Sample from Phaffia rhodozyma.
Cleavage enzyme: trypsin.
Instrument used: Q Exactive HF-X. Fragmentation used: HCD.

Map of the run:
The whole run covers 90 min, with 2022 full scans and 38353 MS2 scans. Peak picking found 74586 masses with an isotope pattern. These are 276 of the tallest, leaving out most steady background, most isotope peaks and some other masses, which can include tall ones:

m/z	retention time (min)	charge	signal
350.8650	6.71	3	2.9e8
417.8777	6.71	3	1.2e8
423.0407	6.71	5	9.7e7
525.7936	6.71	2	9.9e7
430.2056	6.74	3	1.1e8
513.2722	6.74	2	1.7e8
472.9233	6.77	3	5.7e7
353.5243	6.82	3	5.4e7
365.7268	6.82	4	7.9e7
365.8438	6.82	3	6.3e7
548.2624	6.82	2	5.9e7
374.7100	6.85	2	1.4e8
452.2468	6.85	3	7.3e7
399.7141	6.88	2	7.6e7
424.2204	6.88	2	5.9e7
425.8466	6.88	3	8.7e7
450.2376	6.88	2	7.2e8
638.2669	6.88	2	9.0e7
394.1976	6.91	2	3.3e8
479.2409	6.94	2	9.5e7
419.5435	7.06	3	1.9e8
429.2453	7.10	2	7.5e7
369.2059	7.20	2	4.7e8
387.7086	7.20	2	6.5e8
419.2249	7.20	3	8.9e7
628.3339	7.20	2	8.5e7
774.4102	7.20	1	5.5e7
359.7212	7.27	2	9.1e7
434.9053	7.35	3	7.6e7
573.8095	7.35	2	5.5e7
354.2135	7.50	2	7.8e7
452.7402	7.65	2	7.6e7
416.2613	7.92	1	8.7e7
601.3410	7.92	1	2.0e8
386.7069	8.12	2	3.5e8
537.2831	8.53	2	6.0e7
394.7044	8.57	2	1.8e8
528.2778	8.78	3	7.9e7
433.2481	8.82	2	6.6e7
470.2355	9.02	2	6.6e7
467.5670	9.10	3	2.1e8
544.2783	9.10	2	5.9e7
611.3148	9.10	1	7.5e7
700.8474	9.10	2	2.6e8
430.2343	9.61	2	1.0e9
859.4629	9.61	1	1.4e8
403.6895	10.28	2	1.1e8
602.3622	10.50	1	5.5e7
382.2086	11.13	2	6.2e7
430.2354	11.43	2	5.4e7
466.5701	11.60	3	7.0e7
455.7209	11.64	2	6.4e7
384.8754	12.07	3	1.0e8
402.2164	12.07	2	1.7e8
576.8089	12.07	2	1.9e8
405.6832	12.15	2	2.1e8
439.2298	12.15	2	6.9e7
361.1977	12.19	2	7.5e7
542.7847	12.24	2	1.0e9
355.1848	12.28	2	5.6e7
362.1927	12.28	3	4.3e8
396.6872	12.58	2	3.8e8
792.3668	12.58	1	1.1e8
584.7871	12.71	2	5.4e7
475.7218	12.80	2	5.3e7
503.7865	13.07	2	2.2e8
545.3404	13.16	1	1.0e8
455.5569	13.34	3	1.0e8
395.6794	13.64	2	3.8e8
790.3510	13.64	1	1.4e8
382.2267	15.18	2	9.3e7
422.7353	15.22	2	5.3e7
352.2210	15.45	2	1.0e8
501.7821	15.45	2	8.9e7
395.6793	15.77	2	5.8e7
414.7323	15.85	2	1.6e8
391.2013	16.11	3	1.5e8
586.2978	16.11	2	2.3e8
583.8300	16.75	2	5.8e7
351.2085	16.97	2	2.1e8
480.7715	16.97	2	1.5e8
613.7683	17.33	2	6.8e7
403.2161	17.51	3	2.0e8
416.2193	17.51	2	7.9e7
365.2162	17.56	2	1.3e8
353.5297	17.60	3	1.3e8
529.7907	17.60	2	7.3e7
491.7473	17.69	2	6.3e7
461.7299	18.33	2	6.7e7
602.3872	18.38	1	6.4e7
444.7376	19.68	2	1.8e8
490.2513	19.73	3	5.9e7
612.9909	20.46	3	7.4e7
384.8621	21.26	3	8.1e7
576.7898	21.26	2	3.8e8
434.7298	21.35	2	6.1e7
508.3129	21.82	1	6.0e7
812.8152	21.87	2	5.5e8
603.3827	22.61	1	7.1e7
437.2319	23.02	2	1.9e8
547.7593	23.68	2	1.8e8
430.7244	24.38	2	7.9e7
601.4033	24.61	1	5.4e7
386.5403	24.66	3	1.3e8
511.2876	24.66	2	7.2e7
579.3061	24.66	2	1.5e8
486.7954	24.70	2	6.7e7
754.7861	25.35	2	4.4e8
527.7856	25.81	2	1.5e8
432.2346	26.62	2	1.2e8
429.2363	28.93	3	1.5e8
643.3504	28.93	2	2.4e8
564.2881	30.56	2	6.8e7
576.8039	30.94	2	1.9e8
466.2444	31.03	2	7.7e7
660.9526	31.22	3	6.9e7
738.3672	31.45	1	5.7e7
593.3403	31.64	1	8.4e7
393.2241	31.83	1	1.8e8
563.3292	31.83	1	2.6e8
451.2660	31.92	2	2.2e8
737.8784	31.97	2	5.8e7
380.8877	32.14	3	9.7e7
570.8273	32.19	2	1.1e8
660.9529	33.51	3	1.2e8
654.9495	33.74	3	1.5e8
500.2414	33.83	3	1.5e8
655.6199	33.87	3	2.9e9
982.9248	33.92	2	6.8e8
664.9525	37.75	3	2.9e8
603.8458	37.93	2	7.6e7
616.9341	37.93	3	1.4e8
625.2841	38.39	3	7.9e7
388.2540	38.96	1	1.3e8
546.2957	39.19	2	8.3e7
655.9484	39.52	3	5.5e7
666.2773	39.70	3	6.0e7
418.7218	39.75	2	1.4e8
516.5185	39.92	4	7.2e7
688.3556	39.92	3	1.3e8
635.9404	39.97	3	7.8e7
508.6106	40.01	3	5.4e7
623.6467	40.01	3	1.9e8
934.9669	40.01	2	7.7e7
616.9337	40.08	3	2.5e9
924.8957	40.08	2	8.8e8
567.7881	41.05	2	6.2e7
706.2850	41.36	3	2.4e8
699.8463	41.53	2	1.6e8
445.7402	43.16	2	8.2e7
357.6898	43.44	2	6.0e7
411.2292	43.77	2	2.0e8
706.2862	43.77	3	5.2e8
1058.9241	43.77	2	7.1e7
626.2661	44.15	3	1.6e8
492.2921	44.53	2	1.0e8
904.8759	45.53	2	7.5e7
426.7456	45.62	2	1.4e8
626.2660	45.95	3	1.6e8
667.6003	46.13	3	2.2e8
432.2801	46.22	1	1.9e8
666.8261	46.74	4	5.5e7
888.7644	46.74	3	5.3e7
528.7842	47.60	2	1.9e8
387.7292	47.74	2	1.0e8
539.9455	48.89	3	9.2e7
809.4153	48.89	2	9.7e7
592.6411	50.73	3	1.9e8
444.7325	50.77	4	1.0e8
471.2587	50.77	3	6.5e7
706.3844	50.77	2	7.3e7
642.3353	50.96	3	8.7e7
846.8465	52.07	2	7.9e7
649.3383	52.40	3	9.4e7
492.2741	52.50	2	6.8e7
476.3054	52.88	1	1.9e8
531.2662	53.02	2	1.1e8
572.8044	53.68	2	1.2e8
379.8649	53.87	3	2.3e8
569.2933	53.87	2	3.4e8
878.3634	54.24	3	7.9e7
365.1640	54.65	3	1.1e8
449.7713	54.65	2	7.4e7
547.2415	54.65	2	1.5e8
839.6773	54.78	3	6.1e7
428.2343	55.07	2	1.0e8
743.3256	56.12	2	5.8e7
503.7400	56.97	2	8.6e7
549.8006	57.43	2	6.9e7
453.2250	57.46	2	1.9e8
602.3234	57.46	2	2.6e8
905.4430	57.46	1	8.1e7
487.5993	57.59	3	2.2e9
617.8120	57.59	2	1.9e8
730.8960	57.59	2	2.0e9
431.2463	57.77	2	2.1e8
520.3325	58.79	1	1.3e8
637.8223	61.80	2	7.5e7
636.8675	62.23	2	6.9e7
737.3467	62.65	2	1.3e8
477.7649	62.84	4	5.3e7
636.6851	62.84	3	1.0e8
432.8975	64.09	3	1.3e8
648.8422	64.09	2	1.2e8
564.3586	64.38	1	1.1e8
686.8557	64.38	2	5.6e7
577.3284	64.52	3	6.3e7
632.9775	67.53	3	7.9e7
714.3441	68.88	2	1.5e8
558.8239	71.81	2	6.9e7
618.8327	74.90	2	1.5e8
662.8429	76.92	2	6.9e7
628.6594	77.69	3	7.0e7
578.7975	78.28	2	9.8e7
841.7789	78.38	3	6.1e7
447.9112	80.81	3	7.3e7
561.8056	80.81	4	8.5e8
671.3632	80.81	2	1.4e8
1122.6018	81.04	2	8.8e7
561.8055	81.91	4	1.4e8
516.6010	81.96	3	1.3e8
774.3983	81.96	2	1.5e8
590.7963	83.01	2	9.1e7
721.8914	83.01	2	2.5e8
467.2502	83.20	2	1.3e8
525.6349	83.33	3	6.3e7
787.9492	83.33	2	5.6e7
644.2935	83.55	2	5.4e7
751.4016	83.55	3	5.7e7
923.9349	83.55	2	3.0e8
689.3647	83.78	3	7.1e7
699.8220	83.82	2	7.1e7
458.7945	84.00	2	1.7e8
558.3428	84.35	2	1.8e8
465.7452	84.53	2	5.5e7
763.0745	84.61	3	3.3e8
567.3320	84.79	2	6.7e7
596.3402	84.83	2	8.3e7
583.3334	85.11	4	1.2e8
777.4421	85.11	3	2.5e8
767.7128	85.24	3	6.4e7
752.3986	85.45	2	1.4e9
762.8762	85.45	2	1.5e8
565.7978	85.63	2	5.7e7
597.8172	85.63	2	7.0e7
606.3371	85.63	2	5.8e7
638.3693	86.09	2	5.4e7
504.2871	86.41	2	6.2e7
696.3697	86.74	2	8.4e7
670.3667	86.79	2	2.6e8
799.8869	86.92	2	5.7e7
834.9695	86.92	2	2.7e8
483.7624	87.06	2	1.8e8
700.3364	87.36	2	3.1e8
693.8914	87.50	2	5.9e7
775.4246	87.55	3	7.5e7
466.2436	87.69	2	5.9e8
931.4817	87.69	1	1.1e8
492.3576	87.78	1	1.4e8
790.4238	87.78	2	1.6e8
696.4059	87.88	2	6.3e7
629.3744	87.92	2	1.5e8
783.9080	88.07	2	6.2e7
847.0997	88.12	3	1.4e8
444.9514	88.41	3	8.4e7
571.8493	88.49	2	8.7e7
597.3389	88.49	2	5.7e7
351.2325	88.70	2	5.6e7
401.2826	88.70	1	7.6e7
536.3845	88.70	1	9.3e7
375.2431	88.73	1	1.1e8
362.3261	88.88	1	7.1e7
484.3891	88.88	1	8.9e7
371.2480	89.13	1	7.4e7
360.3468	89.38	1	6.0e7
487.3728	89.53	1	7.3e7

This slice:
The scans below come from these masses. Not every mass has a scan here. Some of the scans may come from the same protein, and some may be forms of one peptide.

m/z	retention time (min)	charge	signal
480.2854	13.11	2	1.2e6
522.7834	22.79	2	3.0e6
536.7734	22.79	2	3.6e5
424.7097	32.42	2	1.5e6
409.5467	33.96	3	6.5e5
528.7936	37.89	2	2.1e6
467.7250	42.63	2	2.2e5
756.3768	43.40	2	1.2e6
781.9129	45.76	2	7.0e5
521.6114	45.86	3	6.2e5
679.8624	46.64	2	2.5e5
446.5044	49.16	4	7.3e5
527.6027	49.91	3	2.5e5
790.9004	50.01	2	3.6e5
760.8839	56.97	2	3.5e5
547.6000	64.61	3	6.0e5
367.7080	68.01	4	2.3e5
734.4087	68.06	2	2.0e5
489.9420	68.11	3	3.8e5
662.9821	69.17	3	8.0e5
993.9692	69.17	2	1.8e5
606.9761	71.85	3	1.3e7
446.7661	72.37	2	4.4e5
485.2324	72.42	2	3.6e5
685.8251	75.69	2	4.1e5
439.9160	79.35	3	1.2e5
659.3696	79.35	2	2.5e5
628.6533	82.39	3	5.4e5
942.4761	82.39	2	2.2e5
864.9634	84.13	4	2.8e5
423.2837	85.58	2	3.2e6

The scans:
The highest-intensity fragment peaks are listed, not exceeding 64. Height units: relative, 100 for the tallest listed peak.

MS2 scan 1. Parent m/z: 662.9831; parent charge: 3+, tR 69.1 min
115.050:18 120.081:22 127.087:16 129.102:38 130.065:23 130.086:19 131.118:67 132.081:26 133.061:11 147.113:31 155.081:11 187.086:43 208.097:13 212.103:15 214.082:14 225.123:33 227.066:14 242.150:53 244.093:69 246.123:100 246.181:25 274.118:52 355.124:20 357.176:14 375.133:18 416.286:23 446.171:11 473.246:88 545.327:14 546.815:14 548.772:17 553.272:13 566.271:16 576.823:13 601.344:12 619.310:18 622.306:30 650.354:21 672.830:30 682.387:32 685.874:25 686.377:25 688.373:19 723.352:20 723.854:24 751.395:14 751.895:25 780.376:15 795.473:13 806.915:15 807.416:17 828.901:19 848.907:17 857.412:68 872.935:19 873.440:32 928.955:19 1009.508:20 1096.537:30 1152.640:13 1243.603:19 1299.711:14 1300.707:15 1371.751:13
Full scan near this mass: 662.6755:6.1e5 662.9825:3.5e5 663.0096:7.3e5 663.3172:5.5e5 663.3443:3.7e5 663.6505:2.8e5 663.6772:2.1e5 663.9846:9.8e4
Peptide: SWGPNTTFSSSFSKPSGGR
Est. probability: 99%
Also possible: none
From: Uncharacterized conserved protein (A0A0F7SUZ1, Phaffia rhodozyma)
Explained peaks: immonium F at 120.081, a2 at 246.123, b2 at 274.118, y5 at 473.246, y11²⁺ at 548.772, y6 at 601.344, y12²⁺ at 622.306, y13²⁺ at 672.830, y7 at 688.373, y14²⁺ at 723.352, y14²⁺ M+1 at 723.854, y15²⁺ at 780.376, y16²⁺ at 828.901, y17-NH3²⁺ at 848.907, y17²⁺ at 857.412, y10 at 1009.508, y11 at 1096.537, y12 at 1243.603

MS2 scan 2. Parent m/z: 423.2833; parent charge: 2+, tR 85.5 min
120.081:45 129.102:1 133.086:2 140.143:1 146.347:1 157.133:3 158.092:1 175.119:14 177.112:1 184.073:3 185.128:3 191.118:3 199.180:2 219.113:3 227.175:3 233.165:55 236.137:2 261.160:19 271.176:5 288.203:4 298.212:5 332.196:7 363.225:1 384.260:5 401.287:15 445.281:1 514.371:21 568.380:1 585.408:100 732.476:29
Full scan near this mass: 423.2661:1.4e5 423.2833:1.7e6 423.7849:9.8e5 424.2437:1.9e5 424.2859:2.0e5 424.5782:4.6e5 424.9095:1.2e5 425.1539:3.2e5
Peptide: LFAILIR
Est. probability: 99%
Also possible: none
From: Dipeptidase (A0A0F7SWB4, Phaffia rhodozyma)
Explained peaks: immonium F at 120.081, int. AI-CO at 157.133, y1-NH3 at 158.092, y1 at 175.119, int. AI at 185.128, int. FA-CO at 191.118, int. IL-CO at 199.180, int. FA at 219.113, int. IL at 227.175, a2 at 233.165, b2 at 261.160, y2-NH3 at 271.176, y2 at 288.203, int. AIL at 298.212, b3 at 332.196, y3-NH3 at 384.260, y3 at 401.287, b4 at 445.281, y4 at 514.371, y5-NH3 at 568.380, y5 at 585.408, y6 at 732.476

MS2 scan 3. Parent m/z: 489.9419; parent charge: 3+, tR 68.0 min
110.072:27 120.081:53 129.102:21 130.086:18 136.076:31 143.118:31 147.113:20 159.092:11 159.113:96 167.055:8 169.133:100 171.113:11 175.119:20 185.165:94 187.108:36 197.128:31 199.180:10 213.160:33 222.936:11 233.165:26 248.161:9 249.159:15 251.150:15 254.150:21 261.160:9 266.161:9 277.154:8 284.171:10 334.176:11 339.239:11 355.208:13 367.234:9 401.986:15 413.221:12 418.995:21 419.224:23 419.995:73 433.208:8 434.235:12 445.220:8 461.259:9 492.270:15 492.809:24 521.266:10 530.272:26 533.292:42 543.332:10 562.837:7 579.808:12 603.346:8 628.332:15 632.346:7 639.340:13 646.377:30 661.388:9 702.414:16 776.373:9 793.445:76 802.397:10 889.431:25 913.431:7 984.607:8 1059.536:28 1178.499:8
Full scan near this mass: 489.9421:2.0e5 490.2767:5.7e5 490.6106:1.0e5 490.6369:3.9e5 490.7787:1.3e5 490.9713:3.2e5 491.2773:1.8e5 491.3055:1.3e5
Peptide: IVPVGLSYFHAHK
Est. probability: 99%
Also possible: none
From: Glycerol-3-phosphate o-acyltransferase (A0A0F7SPP9, Phaffia rhodozyma)
Explained peaks: immonium H at 110.072, immonium F at 120.081, y1-H2O at 129.102, y1-NH3 at 130.086, immonium Y at 136.076, y1 at 147.113, a2 at 185.165, b2 at 213.160, int. PVG at 254.150, y2-H2O at 266.161, y2 at 284.171, y3 at 355.208, int. PVGL at 367.234, y11³⁺ at 419.224, y7²⁺ at 445.220, y4 at 492.270, y9-H2O²⁺ at 521.266, y9²⁺ at 530.272, y10²⁺ at 579.808, y11²⁺ at 628.332, y5 at 639.340, y6 at 802.397, y7 at 889.431, y9 at 1059.536

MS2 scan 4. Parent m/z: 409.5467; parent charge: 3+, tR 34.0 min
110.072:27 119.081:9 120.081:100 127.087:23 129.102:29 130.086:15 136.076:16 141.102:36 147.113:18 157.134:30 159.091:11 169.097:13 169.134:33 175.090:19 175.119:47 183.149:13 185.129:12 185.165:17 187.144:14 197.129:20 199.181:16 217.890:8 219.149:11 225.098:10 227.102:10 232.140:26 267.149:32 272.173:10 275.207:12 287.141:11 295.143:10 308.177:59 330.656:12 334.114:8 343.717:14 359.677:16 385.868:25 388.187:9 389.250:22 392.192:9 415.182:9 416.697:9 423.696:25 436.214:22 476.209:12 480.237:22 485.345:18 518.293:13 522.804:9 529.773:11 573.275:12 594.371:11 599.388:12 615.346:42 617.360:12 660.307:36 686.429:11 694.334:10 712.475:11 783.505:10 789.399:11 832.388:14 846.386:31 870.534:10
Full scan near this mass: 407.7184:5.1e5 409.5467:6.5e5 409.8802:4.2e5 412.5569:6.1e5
Peptide: APVIWSHSSSR
Est. probability: 99%
Also possible: none
From: Dipeptidase (A0A0F7SWB4, Phaffia rhodozyma)
Explained peaks: immonium H at 110.072, a2 at 141.102, immonium W at 159.091, b2 at 169.097, y1 at 175.119, y5²⁺ at 287.141, y6²⁺ at 330.656, y10³⁺ at 385.868, y7-NH3²⁺ at 415.182, y7²⁺ at 423.696, y4 at 436.214, y8²⁺ at 480.237, y9²⁺ at 529.773, y5 at 573.275, y6 at 660.307, y7 at 846.386

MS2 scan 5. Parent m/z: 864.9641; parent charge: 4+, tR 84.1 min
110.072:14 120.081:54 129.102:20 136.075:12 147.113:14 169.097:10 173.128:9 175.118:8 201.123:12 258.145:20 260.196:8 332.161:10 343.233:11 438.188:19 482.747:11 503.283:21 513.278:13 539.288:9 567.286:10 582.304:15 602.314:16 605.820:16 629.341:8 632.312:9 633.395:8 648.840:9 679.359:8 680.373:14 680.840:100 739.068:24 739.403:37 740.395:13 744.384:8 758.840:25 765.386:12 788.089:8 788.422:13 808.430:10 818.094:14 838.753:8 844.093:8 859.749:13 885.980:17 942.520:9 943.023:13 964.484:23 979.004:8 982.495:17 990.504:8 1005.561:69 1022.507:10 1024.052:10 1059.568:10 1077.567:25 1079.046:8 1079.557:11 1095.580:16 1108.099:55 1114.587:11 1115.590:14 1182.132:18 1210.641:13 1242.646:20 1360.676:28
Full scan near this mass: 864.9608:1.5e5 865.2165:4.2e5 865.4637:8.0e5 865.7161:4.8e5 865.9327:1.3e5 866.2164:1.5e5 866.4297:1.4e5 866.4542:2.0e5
Peptide: LSQTHLQSSIFPAYIHYLSHKPSTSPLYIK
Est. probability: 99%
Also possible: none
From: Nucleolar 27S pre-rRNA processing, Urb2/Npa2, C-terminal (A0A0F7SGD8, Phaffia rhodozyma)
Explained peaks: immonium H at 110.072, immonium F at 120.081, y1-H2O at 129.102, immonium Y at 136.075, y1 at 147.113, int. PA at 169.097, a2 at 173.128, b2 at 201.123, y2 at 260.196, int. PAY at 332.161, b9-H2O²⁺ at 482.747, y9²⁺ at 503.283, b10-H2O²⁺ at 539.288, b5 at 567.286, int. PAYIH at 582.304, y5 at 633.395, b6 at 680.373, y19³⁺ at 739.068, y19³⁺ M+1 at 739.403, y20³⁺ at 788.089, y20³⁺ M+1 at 788.422, b7 at 808.430, b21³⁺ at 818.094, y15²⁺ at 885.980, y16²⁺ at 942.520, y16²⁺ M+1 at 943.023, b9-H2O at 964.484, b9 at 982.495, y9 at 1005.561, y17²⁺ at 1024.052, y18²⁺ at 1059.568, b10-H2O at 1077.567, b10 at 1095.580, y19²⁺ at 1108.099, b11 at 1242.646

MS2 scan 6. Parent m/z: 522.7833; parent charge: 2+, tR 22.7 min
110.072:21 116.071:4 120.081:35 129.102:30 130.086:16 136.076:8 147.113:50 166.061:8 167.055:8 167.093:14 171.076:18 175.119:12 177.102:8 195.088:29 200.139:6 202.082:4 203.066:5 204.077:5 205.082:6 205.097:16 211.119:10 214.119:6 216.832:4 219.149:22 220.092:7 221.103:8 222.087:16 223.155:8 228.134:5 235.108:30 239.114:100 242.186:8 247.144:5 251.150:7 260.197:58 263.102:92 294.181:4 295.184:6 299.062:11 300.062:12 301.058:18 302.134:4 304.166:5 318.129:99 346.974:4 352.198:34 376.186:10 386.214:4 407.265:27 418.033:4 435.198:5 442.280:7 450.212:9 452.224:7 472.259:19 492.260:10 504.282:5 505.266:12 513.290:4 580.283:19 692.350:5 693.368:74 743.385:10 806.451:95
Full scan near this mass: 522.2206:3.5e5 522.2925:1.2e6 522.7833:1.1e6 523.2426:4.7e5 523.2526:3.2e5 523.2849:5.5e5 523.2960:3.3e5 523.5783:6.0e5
Peptide: THIIQYNR
Est. probability: 99%
Also possible: none
From: Glycerol-3-phosphate o-acyltransferase (A0A0F7SPP9, Phaffia rhodozyma)
Explained peaks: immonium H at 110.072, immonium Y at 136.076, y1 at 175.119, a2 at 211.119, b2-H2O at 221.103, b2 at 239.114, b3 at 352.198, y3-NH3 at 435.198, y3 at 452.224, y7²⁺ at 472.259, y4 at 580.283, y5 at 693.368, y6 at 806.451

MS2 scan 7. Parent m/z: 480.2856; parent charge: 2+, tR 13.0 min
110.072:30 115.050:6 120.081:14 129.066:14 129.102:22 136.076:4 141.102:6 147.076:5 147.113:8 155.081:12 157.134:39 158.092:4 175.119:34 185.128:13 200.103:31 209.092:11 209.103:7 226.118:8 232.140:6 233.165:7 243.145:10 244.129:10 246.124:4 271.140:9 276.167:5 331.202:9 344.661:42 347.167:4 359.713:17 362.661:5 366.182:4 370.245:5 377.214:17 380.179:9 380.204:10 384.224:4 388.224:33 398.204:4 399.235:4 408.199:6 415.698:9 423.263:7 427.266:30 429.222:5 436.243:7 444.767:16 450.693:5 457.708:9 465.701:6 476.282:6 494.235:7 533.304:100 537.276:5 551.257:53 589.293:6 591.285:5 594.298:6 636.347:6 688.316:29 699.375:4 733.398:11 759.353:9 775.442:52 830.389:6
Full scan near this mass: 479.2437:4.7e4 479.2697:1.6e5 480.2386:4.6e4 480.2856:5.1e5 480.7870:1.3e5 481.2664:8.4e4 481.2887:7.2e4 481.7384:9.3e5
Peptide: ALK[+114.0429]GVTTR
Est. probability: 99%
Also possible: none
From: Uncharacterized conserved protein (A0A0F7SUZ1, Phaffia rhodozyma)
Explained peaks: a2 at 157.134, y1-NH3 at 158.092, y1 at 175.119, b2 at 185.128, y2 at 276.167, y3 at 377.214, b7-H2O²⁺ at 384.224, y6²⁺ at 388.224, int. K[+114.0429]GV at 399.235, b3 at 427.266, y7²⁺ at 444.767, y4 at 476.282, y5 at 533.304, y6 at 775.442

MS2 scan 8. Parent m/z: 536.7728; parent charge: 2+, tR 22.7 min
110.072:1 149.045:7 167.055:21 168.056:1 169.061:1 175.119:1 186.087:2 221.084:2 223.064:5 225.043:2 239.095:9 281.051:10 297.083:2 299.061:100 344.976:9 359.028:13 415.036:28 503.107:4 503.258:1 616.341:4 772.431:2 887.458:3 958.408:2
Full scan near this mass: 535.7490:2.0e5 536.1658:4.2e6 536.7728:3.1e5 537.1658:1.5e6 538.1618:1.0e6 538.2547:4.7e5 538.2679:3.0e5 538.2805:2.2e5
Peptide: GQDGVIEQAR
Est. probability: 90%
Also possible: none
From: Acetolactate synthase (A0A0F7SGD9, Phaffia rhodozyma)
Explained peaks: b2-NH3 at 169.061, y1 at 175.119, b2 at 186.087, y4 at 503.258, y5 at 616.341, y7 at 772.431, y8 at 887.458

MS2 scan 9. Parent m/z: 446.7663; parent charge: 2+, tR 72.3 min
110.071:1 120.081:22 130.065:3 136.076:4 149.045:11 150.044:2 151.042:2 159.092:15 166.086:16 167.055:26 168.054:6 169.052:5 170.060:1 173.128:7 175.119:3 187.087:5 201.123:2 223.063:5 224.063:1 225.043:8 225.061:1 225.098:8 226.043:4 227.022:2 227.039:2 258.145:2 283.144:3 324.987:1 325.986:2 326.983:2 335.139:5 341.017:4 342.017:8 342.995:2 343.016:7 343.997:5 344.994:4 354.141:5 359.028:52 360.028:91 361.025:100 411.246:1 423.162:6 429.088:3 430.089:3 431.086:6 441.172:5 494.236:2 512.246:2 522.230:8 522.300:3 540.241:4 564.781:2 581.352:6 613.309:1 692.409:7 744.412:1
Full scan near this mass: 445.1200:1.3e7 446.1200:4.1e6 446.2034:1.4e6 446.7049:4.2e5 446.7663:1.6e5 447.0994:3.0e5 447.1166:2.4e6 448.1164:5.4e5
Peptide: SLGLLAYR
Est. probability: 90%
Also possible: none
From: Glycerol-3-phosphate o-acyltransferase (A0A0F7SPP9, Phaffia rhodozyma)
Explained peaks: immonium Y at 136.076, a2 at 173.128, y1 at 175.119, b2 at 201.123, b3 at 258.145, y4 at 522.300, y6 at 692.409

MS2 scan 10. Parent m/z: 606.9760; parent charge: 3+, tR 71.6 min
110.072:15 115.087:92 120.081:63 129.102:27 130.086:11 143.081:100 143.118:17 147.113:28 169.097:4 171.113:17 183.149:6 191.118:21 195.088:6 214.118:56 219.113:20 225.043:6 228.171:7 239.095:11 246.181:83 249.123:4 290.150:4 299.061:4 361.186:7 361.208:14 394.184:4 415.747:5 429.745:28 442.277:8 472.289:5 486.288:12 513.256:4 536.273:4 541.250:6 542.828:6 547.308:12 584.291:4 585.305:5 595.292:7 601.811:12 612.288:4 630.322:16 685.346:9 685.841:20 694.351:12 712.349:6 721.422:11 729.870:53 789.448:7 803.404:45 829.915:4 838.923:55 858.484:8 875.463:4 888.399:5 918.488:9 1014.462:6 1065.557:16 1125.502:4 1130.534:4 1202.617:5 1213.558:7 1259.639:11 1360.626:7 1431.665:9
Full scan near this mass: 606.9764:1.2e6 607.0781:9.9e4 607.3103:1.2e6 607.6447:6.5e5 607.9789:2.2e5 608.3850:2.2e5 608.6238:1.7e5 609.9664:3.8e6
Peptide: not identified

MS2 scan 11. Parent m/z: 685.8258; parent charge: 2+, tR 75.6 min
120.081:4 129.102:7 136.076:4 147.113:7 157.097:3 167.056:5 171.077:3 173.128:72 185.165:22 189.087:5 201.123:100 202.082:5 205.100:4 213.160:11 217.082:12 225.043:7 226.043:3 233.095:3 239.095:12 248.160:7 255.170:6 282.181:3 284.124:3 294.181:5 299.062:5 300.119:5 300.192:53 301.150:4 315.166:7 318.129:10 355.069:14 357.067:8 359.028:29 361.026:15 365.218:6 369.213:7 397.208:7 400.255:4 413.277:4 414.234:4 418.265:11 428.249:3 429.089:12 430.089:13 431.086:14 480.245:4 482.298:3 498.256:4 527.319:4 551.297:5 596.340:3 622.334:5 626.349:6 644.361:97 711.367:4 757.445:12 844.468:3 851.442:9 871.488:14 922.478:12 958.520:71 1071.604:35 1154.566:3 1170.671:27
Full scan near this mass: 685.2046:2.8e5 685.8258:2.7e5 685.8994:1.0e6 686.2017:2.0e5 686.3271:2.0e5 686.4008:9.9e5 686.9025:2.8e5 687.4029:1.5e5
Peptide: TDTMATQAWAFK
Est. probability: 90%
Also possible: none
From: Synaptobrevin homolog YKT6 (A0A0F7SUB4, Phaffia rhodozyma)
Explained peaks: immonium F at 120.081, y1-H2O at 129.102, y1 at 147.113, a2 at 189.087, b2 at 217.082, y2 at 294.181, b3-H2O at 300.119, b3 at 318.129, y3 at 365.218, y4 at 551.297, y5 at 622.334, y7 at 851.442, y8 at 922.478, y10 at 1154.566
Likely also present: TVVISNIPEGLTK/2 at m/z 685.90, with b2 at 201.123, y2 at 248.160, b3 at 300.192, b4 at 413.277, y4 at 418.265, y6 at 644.361, y7 at 757.445, y8 at 871.488, y9 at 958.520, y10 at 1071.604, y11 at 1170.671

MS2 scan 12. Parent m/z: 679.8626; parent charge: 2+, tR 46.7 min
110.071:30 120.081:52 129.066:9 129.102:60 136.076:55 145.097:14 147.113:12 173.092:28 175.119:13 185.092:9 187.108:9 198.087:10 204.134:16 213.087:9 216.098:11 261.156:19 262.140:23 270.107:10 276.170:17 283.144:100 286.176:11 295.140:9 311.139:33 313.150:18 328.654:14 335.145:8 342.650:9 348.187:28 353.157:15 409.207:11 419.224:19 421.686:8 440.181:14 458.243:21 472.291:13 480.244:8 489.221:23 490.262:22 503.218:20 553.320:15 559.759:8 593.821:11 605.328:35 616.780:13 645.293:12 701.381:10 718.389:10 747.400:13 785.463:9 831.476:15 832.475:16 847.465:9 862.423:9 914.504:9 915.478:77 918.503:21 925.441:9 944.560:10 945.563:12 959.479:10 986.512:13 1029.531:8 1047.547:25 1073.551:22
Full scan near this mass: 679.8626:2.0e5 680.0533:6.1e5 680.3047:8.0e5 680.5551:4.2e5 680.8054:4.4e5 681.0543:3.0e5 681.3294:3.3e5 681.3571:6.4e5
Peptide: TALSAPWNTNKR
Est. probability: 80%
Also possible: none
From: Multifunctional beta-oxidation protein (A0A0F7SGF1, Phaffia rhodozyma), if the peptide is right
Explained peaks: a2 at 145.097, b2 at 173.092, y1 at 175.119, b3 at 286.176, y7²⁺ at 458.243, y10²⁺ at 593.821, y7 at 915.478, b9-NH3 at 925.441, y8 at 986.512, y9 at 1073.551

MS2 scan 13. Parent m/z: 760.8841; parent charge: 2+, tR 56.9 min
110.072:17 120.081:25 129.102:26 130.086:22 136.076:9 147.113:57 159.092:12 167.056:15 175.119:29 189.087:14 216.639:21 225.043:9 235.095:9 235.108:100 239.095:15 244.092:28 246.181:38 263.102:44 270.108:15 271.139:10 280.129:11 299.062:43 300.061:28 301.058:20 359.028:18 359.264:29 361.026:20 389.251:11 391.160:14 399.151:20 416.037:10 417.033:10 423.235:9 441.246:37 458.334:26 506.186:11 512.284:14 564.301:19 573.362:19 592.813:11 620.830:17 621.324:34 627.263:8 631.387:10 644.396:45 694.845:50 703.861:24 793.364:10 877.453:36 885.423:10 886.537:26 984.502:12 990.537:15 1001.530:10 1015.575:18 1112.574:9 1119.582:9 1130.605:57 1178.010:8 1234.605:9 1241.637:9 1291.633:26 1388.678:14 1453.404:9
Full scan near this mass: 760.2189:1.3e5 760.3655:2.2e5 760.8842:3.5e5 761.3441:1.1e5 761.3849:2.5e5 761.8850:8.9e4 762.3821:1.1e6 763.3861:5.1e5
Peptide: DFQDEK[+114.0429]ADVLVK
Est. probability: 99%
Also possible: none
From: Eukaryotic translation initiation factor 1a (A0A0F7SUJ6, Phaffia rhodozyma)
Explained peaks: immonium F at 120.081, y1-H2O at 129.102, y1-NH3 at 130.086, y1 at 147.113, a2 at 235.108, int. QD at 244.092, y2 at 246.181, b2 at 263.102, y3 at 359.264, b3 at 391.160, y4 at 458.334, b4 at 506.186, y5 at 573.362, y10-H2O²⁺ at 620.830, y10-NH3²⁺ at 621.324, y6 at 644.396, y7 at 886.537, y8 at 1015.575, y9 at 1130.605, y10-NH3 at 1241.637

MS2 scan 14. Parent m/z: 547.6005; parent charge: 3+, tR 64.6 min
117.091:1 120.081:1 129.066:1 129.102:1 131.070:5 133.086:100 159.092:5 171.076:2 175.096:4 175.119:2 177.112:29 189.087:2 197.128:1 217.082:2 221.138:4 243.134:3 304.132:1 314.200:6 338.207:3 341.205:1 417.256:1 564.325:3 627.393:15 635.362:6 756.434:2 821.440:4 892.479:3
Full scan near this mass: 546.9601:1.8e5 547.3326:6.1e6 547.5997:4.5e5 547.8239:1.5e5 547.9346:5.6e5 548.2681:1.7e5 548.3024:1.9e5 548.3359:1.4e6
Relative to scan 11, this peptide measures about 270.14 Da heavier. Shared peaks include that scan's b2. Moved by the same mass: that scan's y1 to 417.256 (y2 here), y2 to 564.325 (y3 here), y3 to 635.362 (y4 here), y4 to 821.440 (y5 here), y5 to 892.479 (y6 here).
Peptide: TDTMATQAWAFK[+114.0429]R
Est. probability: 90%
Also possible: none
From: Synaptobrevin homolog YKT6 (A0A0F7SUB4, Phaffia rhodozyma)
Explained peaks: immonium F at 120.081, immonium W at 159.092, y1 at 175.119, a2 at 189.087, b2 at 217.082, y2 at 417.256, y3 at 564.325, y4 at 635.362, y5 at 821.440, y6 at 892.479

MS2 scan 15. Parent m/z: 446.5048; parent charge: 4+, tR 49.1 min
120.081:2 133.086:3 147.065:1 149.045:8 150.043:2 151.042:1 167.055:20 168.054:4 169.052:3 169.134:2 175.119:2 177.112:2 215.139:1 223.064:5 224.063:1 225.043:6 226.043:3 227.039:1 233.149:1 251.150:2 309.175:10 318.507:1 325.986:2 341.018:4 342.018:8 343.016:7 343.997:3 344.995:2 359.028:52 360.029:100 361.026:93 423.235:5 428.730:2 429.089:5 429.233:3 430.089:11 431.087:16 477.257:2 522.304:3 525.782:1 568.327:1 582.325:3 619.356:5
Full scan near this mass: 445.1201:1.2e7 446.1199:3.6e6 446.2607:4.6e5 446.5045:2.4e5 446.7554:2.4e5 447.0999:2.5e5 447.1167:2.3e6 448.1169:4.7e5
Peptide: LHTHNRPPPLPVFTR at M+1
Est. probability: 90%
Also possible: none
From: Acetolactate synthase (A0A0F7SGD9, Phaffia rhodozyma)
Explained peaks: immonium F at 120.081, y1 at 175.119, b2 at 251.150, b8³⁺ at 318.507, y3 at 423.235, b7²⁺ at 428.730, b7²⁺ M+1 at 429.233, b8²⁺ at 477.257, y4 at 522.304, b9²⁺ at 525.782, b10²⁺ at 582.325, y5 at 619.356

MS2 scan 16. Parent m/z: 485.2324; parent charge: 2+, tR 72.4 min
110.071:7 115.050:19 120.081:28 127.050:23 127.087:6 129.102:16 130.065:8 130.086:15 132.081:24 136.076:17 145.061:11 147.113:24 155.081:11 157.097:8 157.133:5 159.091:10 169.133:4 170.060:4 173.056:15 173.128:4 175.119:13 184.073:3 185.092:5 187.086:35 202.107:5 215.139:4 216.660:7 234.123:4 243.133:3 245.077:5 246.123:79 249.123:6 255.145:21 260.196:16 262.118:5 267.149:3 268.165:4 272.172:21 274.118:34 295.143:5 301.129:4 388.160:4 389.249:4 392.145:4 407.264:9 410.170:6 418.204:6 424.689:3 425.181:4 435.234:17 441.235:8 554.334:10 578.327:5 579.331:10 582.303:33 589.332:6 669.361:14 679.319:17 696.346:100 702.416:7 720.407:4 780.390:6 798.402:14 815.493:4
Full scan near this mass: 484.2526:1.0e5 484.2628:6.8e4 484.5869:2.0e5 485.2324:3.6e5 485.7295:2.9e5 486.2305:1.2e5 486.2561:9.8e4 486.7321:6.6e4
Peptide: SWNFYPR
Est. probability: 98%
Also possible: none
From: Ubiquitin-conjugating enzyme E2-binding protein (A0A0F7SE65, Phaffia rhodozyma)
Explained peaks: immonium F at 120.081, immonium Y at 136.076, immonium W at 159.091, y1 at 175.119, int. NF-CO at 234.123, a2 at 246.123, y2-NH3 at 255.145, int. NF at 262.118, y2 at 272.172, b2 at 274.118, int. WN at 301.129, b3 at 388.160, y3-NH3 at 418.204, int. NFY at 425.181, y3 at 435.234, y4 at 582.303, y5-NH3 at 679.319, y5 at 696.346
Likely also present: GDEDFFLK/2 at m/z 485.73, with y1 at 147.113, b2 at 173.056, y2 at 260.196, y3 at 407.264, y4 at 554.334, y5 at 669.361, y6 at 798.402

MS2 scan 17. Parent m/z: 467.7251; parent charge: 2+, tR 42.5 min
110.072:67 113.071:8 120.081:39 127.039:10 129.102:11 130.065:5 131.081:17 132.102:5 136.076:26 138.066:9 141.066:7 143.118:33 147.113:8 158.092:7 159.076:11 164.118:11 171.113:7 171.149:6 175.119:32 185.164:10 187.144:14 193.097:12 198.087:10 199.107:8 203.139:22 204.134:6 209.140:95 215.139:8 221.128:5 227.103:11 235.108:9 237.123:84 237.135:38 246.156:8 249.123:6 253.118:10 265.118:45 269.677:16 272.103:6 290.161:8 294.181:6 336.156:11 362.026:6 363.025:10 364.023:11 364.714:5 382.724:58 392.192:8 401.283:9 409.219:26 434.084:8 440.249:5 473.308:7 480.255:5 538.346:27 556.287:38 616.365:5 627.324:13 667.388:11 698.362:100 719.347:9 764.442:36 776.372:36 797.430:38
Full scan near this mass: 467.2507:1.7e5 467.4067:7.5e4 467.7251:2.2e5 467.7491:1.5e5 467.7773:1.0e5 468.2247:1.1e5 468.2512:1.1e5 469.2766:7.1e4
Peptide: GTGYFYAR
Est. probability: 99%
Also possible: none
From: Zuotin and related molecular chaperones (DnaJ superfamily), contains DNA-binding domains (A0A0F7SHX4, Phaffia rhodozyma)
Explained peaks: immonium F at 120.081, a2 at 131.081, immonium Y at 136.076, b2-H2O at 141.066, y1-NH3 at 158.092, b2 at 159.076, y1 at 175.119, b3-H2O at 198.087, y2 at 246.156, y3-NH3 at 392.192, y3 at 409.219, y4 at 556.287, y5 at 719.347, y6 at 776.372

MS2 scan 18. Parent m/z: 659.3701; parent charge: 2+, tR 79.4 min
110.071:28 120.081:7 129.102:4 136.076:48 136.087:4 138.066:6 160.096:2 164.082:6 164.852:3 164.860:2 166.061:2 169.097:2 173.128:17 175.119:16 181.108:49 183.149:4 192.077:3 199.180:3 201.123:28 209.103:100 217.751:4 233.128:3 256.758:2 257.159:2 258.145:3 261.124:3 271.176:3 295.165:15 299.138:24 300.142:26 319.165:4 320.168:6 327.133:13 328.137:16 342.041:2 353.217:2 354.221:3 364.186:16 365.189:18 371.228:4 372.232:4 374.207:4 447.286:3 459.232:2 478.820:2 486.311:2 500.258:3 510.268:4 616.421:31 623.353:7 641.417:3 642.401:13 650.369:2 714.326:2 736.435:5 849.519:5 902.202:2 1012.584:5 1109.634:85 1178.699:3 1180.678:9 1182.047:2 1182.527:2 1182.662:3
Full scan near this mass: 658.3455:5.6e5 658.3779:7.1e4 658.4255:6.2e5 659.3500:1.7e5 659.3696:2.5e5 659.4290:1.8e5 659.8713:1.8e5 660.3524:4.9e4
Peptide: HAPYLLLAYTR
Est. probability: 99%
Also possible: none
From: Nucleolar 27S pre-rRNA processing, Urb2/Npa2, C-terminal (A0A0F7SGD8, Phaffia rhodozyma)
Explained peaks: immonium H at 110.071, immonium Y at 136.076, int. AP at 169.097, y1 at 175.119, a2 at 181.108, b2 at 209.103, int. PY-CO at 233.128, int. PY at 261.124, int. PYL at 374.207, y4 at 510.268, y5 at 623.353, prec-H2O²⁺ at 650.369, y6 at 736.435, y7 at 849.519, y8 at 1012.584, y9 at 1109.634, y10 at 1180.678

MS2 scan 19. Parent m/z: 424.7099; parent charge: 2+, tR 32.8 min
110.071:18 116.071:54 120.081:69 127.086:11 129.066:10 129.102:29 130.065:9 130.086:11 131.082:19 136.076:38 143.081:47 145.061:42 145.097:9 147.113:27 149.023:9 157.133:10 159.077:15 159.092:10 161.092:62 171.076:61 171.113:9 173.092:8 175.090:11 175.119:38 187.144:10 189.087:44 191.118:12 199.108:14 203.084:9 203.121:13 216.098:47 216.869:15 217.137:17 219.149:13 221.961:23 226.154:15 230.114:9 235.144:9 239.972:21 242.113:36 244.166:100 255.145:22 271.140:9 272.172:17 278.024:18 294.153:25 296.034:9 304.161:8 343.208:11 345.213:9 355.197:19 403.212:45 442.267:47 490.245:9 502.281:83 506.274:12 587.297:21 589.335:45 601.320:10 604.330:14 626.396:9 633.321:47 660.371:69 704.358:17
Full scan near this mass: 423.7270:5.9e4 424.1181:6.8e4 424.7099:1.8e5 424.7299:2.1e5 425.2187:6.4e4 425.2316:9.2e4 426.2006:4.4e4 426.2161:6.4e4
Peptide: SGAMVMPR
Est. probability: 99%
Also possible: none
From: Acetolactate synthase (A0A0F7SGD9, Phaffia rhodozyma)
Explained peaks: b2 at 145.061, y1 at 175.119, b3 at 216.098, y2-NH3 at 255.145, y2 at 272.172, y3 at 403.212, y4 at 502.281, y5 at 633.321, y6 at 704.358
Likely also present: STAFPTPK/2 at m/z 424.73, with y1 at 147.113, b2 at 189.087, y2 at 244.166, y3 at 345.213, y4 at 442.267, y5 at 589.335, y6 at 660.371

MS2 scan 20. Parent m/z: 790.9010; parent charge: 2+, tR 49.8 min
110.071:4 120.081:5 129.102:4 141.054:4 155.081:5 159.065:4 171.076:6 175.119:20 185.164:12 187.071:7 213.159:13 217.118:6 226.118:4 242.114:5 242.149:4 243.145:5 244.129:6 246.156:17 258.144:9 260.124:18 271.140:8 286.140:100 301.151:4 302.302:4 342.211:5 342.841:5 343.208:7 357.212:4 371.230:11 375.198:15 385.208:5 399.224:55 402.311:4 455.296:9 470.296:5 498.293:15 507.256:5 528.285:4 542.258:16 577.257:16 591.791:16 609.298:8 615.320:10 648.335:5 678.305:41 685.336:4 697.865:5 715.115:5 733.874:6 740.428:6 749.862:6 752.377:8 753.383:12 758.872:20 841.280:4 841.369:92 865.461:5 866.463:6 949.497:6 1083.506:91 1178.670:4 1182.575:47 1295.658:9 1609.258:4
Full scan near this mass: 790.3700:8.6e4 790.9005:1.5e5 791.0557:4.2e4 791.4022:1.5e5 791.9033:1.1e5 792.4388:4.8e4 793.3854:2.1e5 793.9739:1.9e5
Peptide: ADVLVK[+114.0429]YTSDEAR
Est. probability: 99%
Also possible: none
From: Eukaryotic translation initiation factor 1a (A0A0F7SUJ6, Phaffia rhodozyma)
Explained peaks: y1 at 175.119, int. VL-CO at 185.164, b2 at 187.071, int. VL at 213.159, y2 at 246.156, a3 at 258.144, b3 at 286.140, int. VK[+114.0429] at 342.211, a4 at 371.230, y3 at 375.198, b4 at 399.224, int. LVK[+114.0429] at 455.296, a5 at 470.296, b5 at 498.293, int. K[+114.0429]YT at 507.256, y8²⁺ at 542.258, y5 at 577.257, y9²⁺ at 591.791, y10²⁺ at 648.335, y6 at 678.305, y11²⁺ at 697.865, b6 at 740.428, y7 at 841.369, y8 at 1083.506, y9 at 1182.575, y10 at 1295.658

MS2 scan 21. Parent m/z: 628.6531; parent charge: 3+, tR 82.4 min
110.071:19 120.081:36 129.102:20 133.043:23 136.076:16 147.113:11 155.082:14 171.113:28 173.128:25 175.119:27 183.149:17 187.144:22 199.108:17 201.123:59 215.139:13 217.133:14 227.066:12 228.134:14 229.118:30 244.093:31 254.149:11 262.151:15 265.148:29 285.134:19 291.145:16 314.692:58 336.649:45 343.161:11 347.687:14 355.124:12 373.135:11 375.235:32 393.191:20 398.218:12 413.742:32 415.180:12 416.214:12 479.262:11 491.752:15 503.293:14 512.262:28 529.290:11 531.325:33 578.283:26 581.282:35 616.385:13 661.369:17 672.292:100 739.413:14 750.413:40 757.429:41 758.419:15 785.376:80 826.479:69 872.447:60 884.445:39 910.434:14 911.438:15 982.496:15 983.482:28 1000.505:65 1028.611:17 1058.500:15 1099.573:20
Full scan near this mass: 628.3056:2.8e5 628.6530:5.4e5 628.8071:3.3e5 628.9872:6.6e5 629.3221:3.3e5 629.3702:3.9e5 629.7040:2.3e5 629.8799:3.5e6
Peptide: HFLNC[+57.0215]LVQDEPGVLSR
Est. probability: 99%
Also possible: none
From: Acetolactate synthase (A0A0F7SGD9, Phaffia rhodozyma)
Explained peaks: immonium H at 110.071, immonium F at 120.081, immonium C(cam) at 133.043, int. PG at 155.082, int. LS-CO at 173.128, y1 at 175.119, int. LS at 201.123, int. LN at 228.134, int. QD at 244.093, int. PGV at 254.149, y2 at 262.151, b2 at 285.134, y6²⁺ at 314.692, b5²⁺ at 336.649, int. VQD at 343.161, int. QDE-H2O at 355.124, int. QDE at 373.135, y3 at 375.235, b6²⁺ at 393.191, b3 at 398.218, y9-H2O²⁺ at 491.752, b4 at 512.262, y5 at 531.325, b5 at 672.292, y7-H2O at 739.413, b6 at 785.376, y8 at 872.447, b7 at 884.445, y9-H2O at 982.496, y9-NH3 at 983.482, y9 at 1000.505, y10 at 1099.573

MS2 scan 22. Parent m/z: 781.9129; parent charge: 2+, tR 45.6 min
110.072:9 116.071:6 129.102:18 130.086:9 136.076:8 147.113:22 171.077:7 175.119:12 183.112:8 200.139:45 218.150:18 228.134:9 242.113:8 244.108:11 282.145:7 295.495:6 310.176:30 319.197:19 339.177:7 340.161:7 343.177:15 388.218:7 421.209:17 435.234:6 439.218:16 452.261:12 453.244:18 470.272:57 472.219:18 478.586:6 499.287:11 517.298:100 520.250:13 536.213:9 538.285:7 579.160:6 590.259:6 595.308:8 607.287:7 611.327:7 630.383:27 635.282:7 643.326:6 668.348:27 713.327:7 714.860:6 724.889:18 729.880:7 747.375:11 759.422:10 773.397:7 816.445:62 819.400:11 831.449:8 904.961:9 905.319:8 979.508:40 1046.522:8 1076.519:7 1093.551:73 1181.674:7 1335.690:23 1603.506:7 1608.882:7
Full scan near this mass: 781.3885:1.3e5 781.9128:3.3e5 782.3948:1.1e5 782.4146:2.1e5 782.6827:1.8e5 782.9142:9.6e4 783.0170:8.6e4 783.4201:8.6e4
Peptide: NLK[+114.0429]NYGELPTTAK
Est. probability: 99%
Also possible: none
From: Eukaryotic translation initiation factor 1a (A0A0F7SUJ6, Phaffia rhodozyma)
Explained peaks: y1-H2O at 129.102, y1-NH3 at 130.086, immonium Y at 136.076, y1 at 147.113, a2 at 200.139, y2 at 218.150, b2 at 228.134, y3 at 319.197, b3-H2O at 452.261, b3-NH3 at 453.244, b3 at 470.272, y5-H2O at 499.287, y5 at 517.298, int. K[+114.0429]NY at 520.250, y6 at 630.383, y11²⁺ at 668.348, y12²⁺ at 724.889, b5 at 747.375, y7 at 759.422, prec-NH3²⁺ at 773.397, y8 at 816.445, y9 at 979.508, b8 at 1046.522, y10-NH3 at 1076.519, y10 at 1093.551, y11 at 1335.690

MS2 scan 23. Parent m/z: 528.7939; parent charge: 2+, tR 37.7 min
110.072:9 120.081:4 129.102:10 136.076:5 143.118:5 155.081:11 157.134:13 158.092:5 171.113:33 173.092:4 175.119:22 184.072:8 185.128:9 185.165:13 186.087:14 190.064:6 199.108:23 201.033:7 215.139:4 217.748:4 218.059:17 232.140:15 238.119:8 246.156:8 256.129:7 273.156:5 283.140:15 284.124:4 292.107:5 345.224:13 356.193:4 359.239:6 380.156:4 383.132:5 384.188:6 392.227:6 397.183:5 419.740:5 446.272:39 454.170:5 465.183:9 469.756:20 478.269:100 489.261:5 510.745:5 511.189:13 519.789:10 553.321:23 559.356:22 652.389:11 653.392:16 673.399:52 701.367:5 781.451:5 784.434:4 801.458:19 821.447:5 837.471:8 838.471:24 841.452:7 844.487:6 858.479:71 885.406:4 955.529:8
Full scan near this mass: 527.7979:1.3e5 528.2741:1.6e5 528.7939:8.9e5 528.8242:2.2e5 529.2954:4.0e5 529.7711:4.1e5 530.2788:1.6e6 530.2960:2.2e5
Peptide: TPGQNLTLGR
Est. probability: 99%
Also possible: none
From: Glycerol-3-phosphate o-acyltransferase (A0A0F7SPP9, Phaffia rhodozyma)
Explained peaks: int. PG at 155.081, y1-NH3 at 158.092, a2 at 171.113, y1 at 175.119, int. GQ at 186.087, b2 at 199.108, int. LT at 215.139, y2 at 232.140, b3-H2O at 238.119, b3 at 256.129, int. PGQ at 283.140, y3 at 345.224, a4 at 356.193, b4 at 384.188, y7-H2O²⁺ at 392.227, int. PGQN at 397.183, y4 at 446.272, y9-NH3²⁺ at 469.756, y9²⁺ at 478.269, prec-H2O²⁺ at 519.789, y5 at 559.356, y6 at 673.399, y7-NH3 at 784.434, y7 at 801.458, y8-NH3 at 841.452, y8 at 858.479, y9 at 955.529

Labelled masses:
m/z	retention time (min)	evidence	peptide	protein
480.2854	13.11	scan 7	ALK[+114.0429]GVTTR	Uncharacterized conserved protein (A0A0F7SUZ1)
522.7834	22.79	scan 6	THIIQYNR	Glycerol-3-phosphate o-acyltransferase (A0A0F7SPP9)
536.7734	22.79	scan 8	GQDGVIEQAR	Acetolactate synthase (A0A0F7SGD9)
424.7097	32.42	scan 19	SGAMVMPR	Acetolactate synthase (A0A0F7SGD9)
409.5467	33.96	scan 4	APVIWSHSSSR	Dipeptidase (A0A0F7SWB4)
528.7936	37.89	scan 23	TPGQNLTLGR	Glycerol-3-phosphate o-acyltransferase (A0A0F7SPP9)
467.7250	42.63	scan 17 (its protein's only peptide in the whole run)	GTGYFYAR	Zuotin and related molecular chaperones (DnaJ superfamily), contains DNA-binding domains (A0A0F7SHX4) (rests on one peptide)
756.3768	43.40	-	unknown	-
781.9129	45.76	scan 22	NLK[+114.0429]NYGELPTTAK	Eukaryotic translation initiation factor 1a (A0A0F7SUJ6)
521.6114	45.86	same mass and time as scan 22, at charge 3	NLK[+114.0429]NYGELPTTAK	Eukaryotic translation initiation factor 1a (A0A0F7SUJ6)
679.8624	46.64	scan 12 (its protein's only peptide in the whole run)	TALSAPWNTNKR (uncertain)	Multifunctional beta-oxidation protein (A0A0F7SGF1), if the peptide is right (rests on one peptide)
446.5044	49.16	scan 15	LHTHNRPPPLPVFTR at M+1	Acetolactate synthase (A0A0F7SGD9)
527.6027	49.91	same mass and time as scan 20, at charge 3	ADVLVK[+114.0429]YTSDEAR	Eukaryotic translation initiation factor 1a (A0A0F7SUJ6)
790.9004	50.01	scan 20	ADVLVK[+114.0429]YTSDEAR	Eukaryotic translation initiation factor 1a (A0A0F7SUJ6)
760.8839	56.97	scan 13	DFQDEK[+114.0429]ADVLVK	Eukaryotic translation initiation factor 1a (A0A0F7SUJ6)
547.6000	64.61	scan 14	TDTMATQAWAFK[+114.0429]R	Synaptobrevin homolog YKT6 (A0A0F7SUB4)
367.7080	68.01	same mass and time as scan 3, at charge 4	IVPVGLSYFHAHK	Glycerol-3-phosphate o-acyltransferase (A0A0F7SPP9)
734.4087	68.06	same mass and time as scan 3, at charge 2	IVPVGLSYFHAHK	Glycerol-3-phosphate o-acyltransferase (A0A0F7SPP9)
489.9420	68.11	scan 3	IVPVGLSYFHAHK	Glycerol-3-phosphate o-acyltransferase (A0A0F7SPP9)
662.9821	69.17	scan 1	SWGPNTTFSSSFSKPSGGR	Uncharacterized conserved protein (A0A0F7SUZ1)
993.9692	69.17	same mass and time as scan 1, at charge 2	SWGPNTTFSSSFSKPSGGR	Uncharacterized conserved protein (A0A0F7SUZ1)
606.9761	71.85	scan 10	unknown	-
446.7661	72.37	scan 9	SLGLLAYR	Glycerol-3-phosphate o-acyltransferase (A0A0F7SPP9)
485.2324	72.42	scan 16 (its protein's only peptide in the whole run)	SWNFYPR	Ubiquitin-conjugating enzyme E2-binding protein (A0A0F7SE65) (rests on one peptide)
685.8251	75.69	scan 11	TDTMATQAWAFK	Synaptobrevin homolog YKT6 (A0A0F7SUB4)
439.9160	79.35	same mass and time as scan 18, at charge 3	HAPYLLLAYTR	Nucleolar 27S pre-rRNA processing, Urb2/Npa2, C-terminal (A0A0F7SGD8)
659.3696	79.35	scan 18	HAPYLLLAYTR	Nucleolar 27S pre-rRNA processing, Urb2/Npa2, C-terminal (A0A0F7SGD8)
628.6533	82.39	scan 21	HFLNC[+57.0215]LVQDEPGVLSR	Acetolactate synthase (A0A0F7SGD9)
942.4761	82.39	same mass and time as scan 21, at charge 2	HFLNC[+57.0215]LVQDEPGVLSR	Acetolactate synthase (A0A0F7SGD9)
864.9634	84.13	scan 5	LSQTHLQSSIFPAYIHYLSHKPSTSPLYIK	Nucleolar 27S pre-rRNA processing, Urb2/Npa2, C-terminal (A0A0F7SGD8)
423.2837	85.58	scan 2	LFAILIR	Dipeptidase (A0A0F7SWB4)

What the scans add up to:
- Scans 1 and 7: 2 peptides of Uncharacterized conserved protein (A0A0F7SUZ1, Phaffia rhodozyma). These scans cover residues 175-193 and 228-235 of its 253 residues.
- Scans 2 and 4: 2 peptides of Dipeptidase (A0A0F7SWB4, Phaffia rhodozyma). These scans cover residues 287-297 and 387-393 of its 441 residues.
- Scans 3, 6, 9 and 23: 4 peptides of Glycerol-3-phosphate o-acyltransferase (A0A0F7SPP9, Phaffia rhodozyma). These scans cover residues 298-310, 380-389, 415-422 and 444-451 of its 784 residues.
- Scans 5 and 18: 2 peptides of Nucleolar 27S pre-rRNA processing, Urb2/Npa2, C-terminal (A0A0F7SGD8, Phaffia rhodozyma). These scans cover residues 241-270 and 1487-1497 of its 1563 residues.
- Scans 8, 15, 19 and 21: 4 peptides of Acetolactate synthase (A0A0F7SGD9, Phaffia rhodozyma). These scans cover residues 75-89, 116-131, 165-174 and 328-335 of its 362 residues.
- Scans 11 and 14: 2 peptides of Synaptobrevin homolog YKT6 (A0A0F7SUB4, Phaffia rhodozyma). These scans cover residues 161-173 of its 225 residues.
- Scans 13, 20 and 22: 3 peptides of Eukaryotic translation initiation factor 1a (A0A0F7SUJ6, Phaffia rhodozyma). These scans cover residues 83-114 of its 141 residues.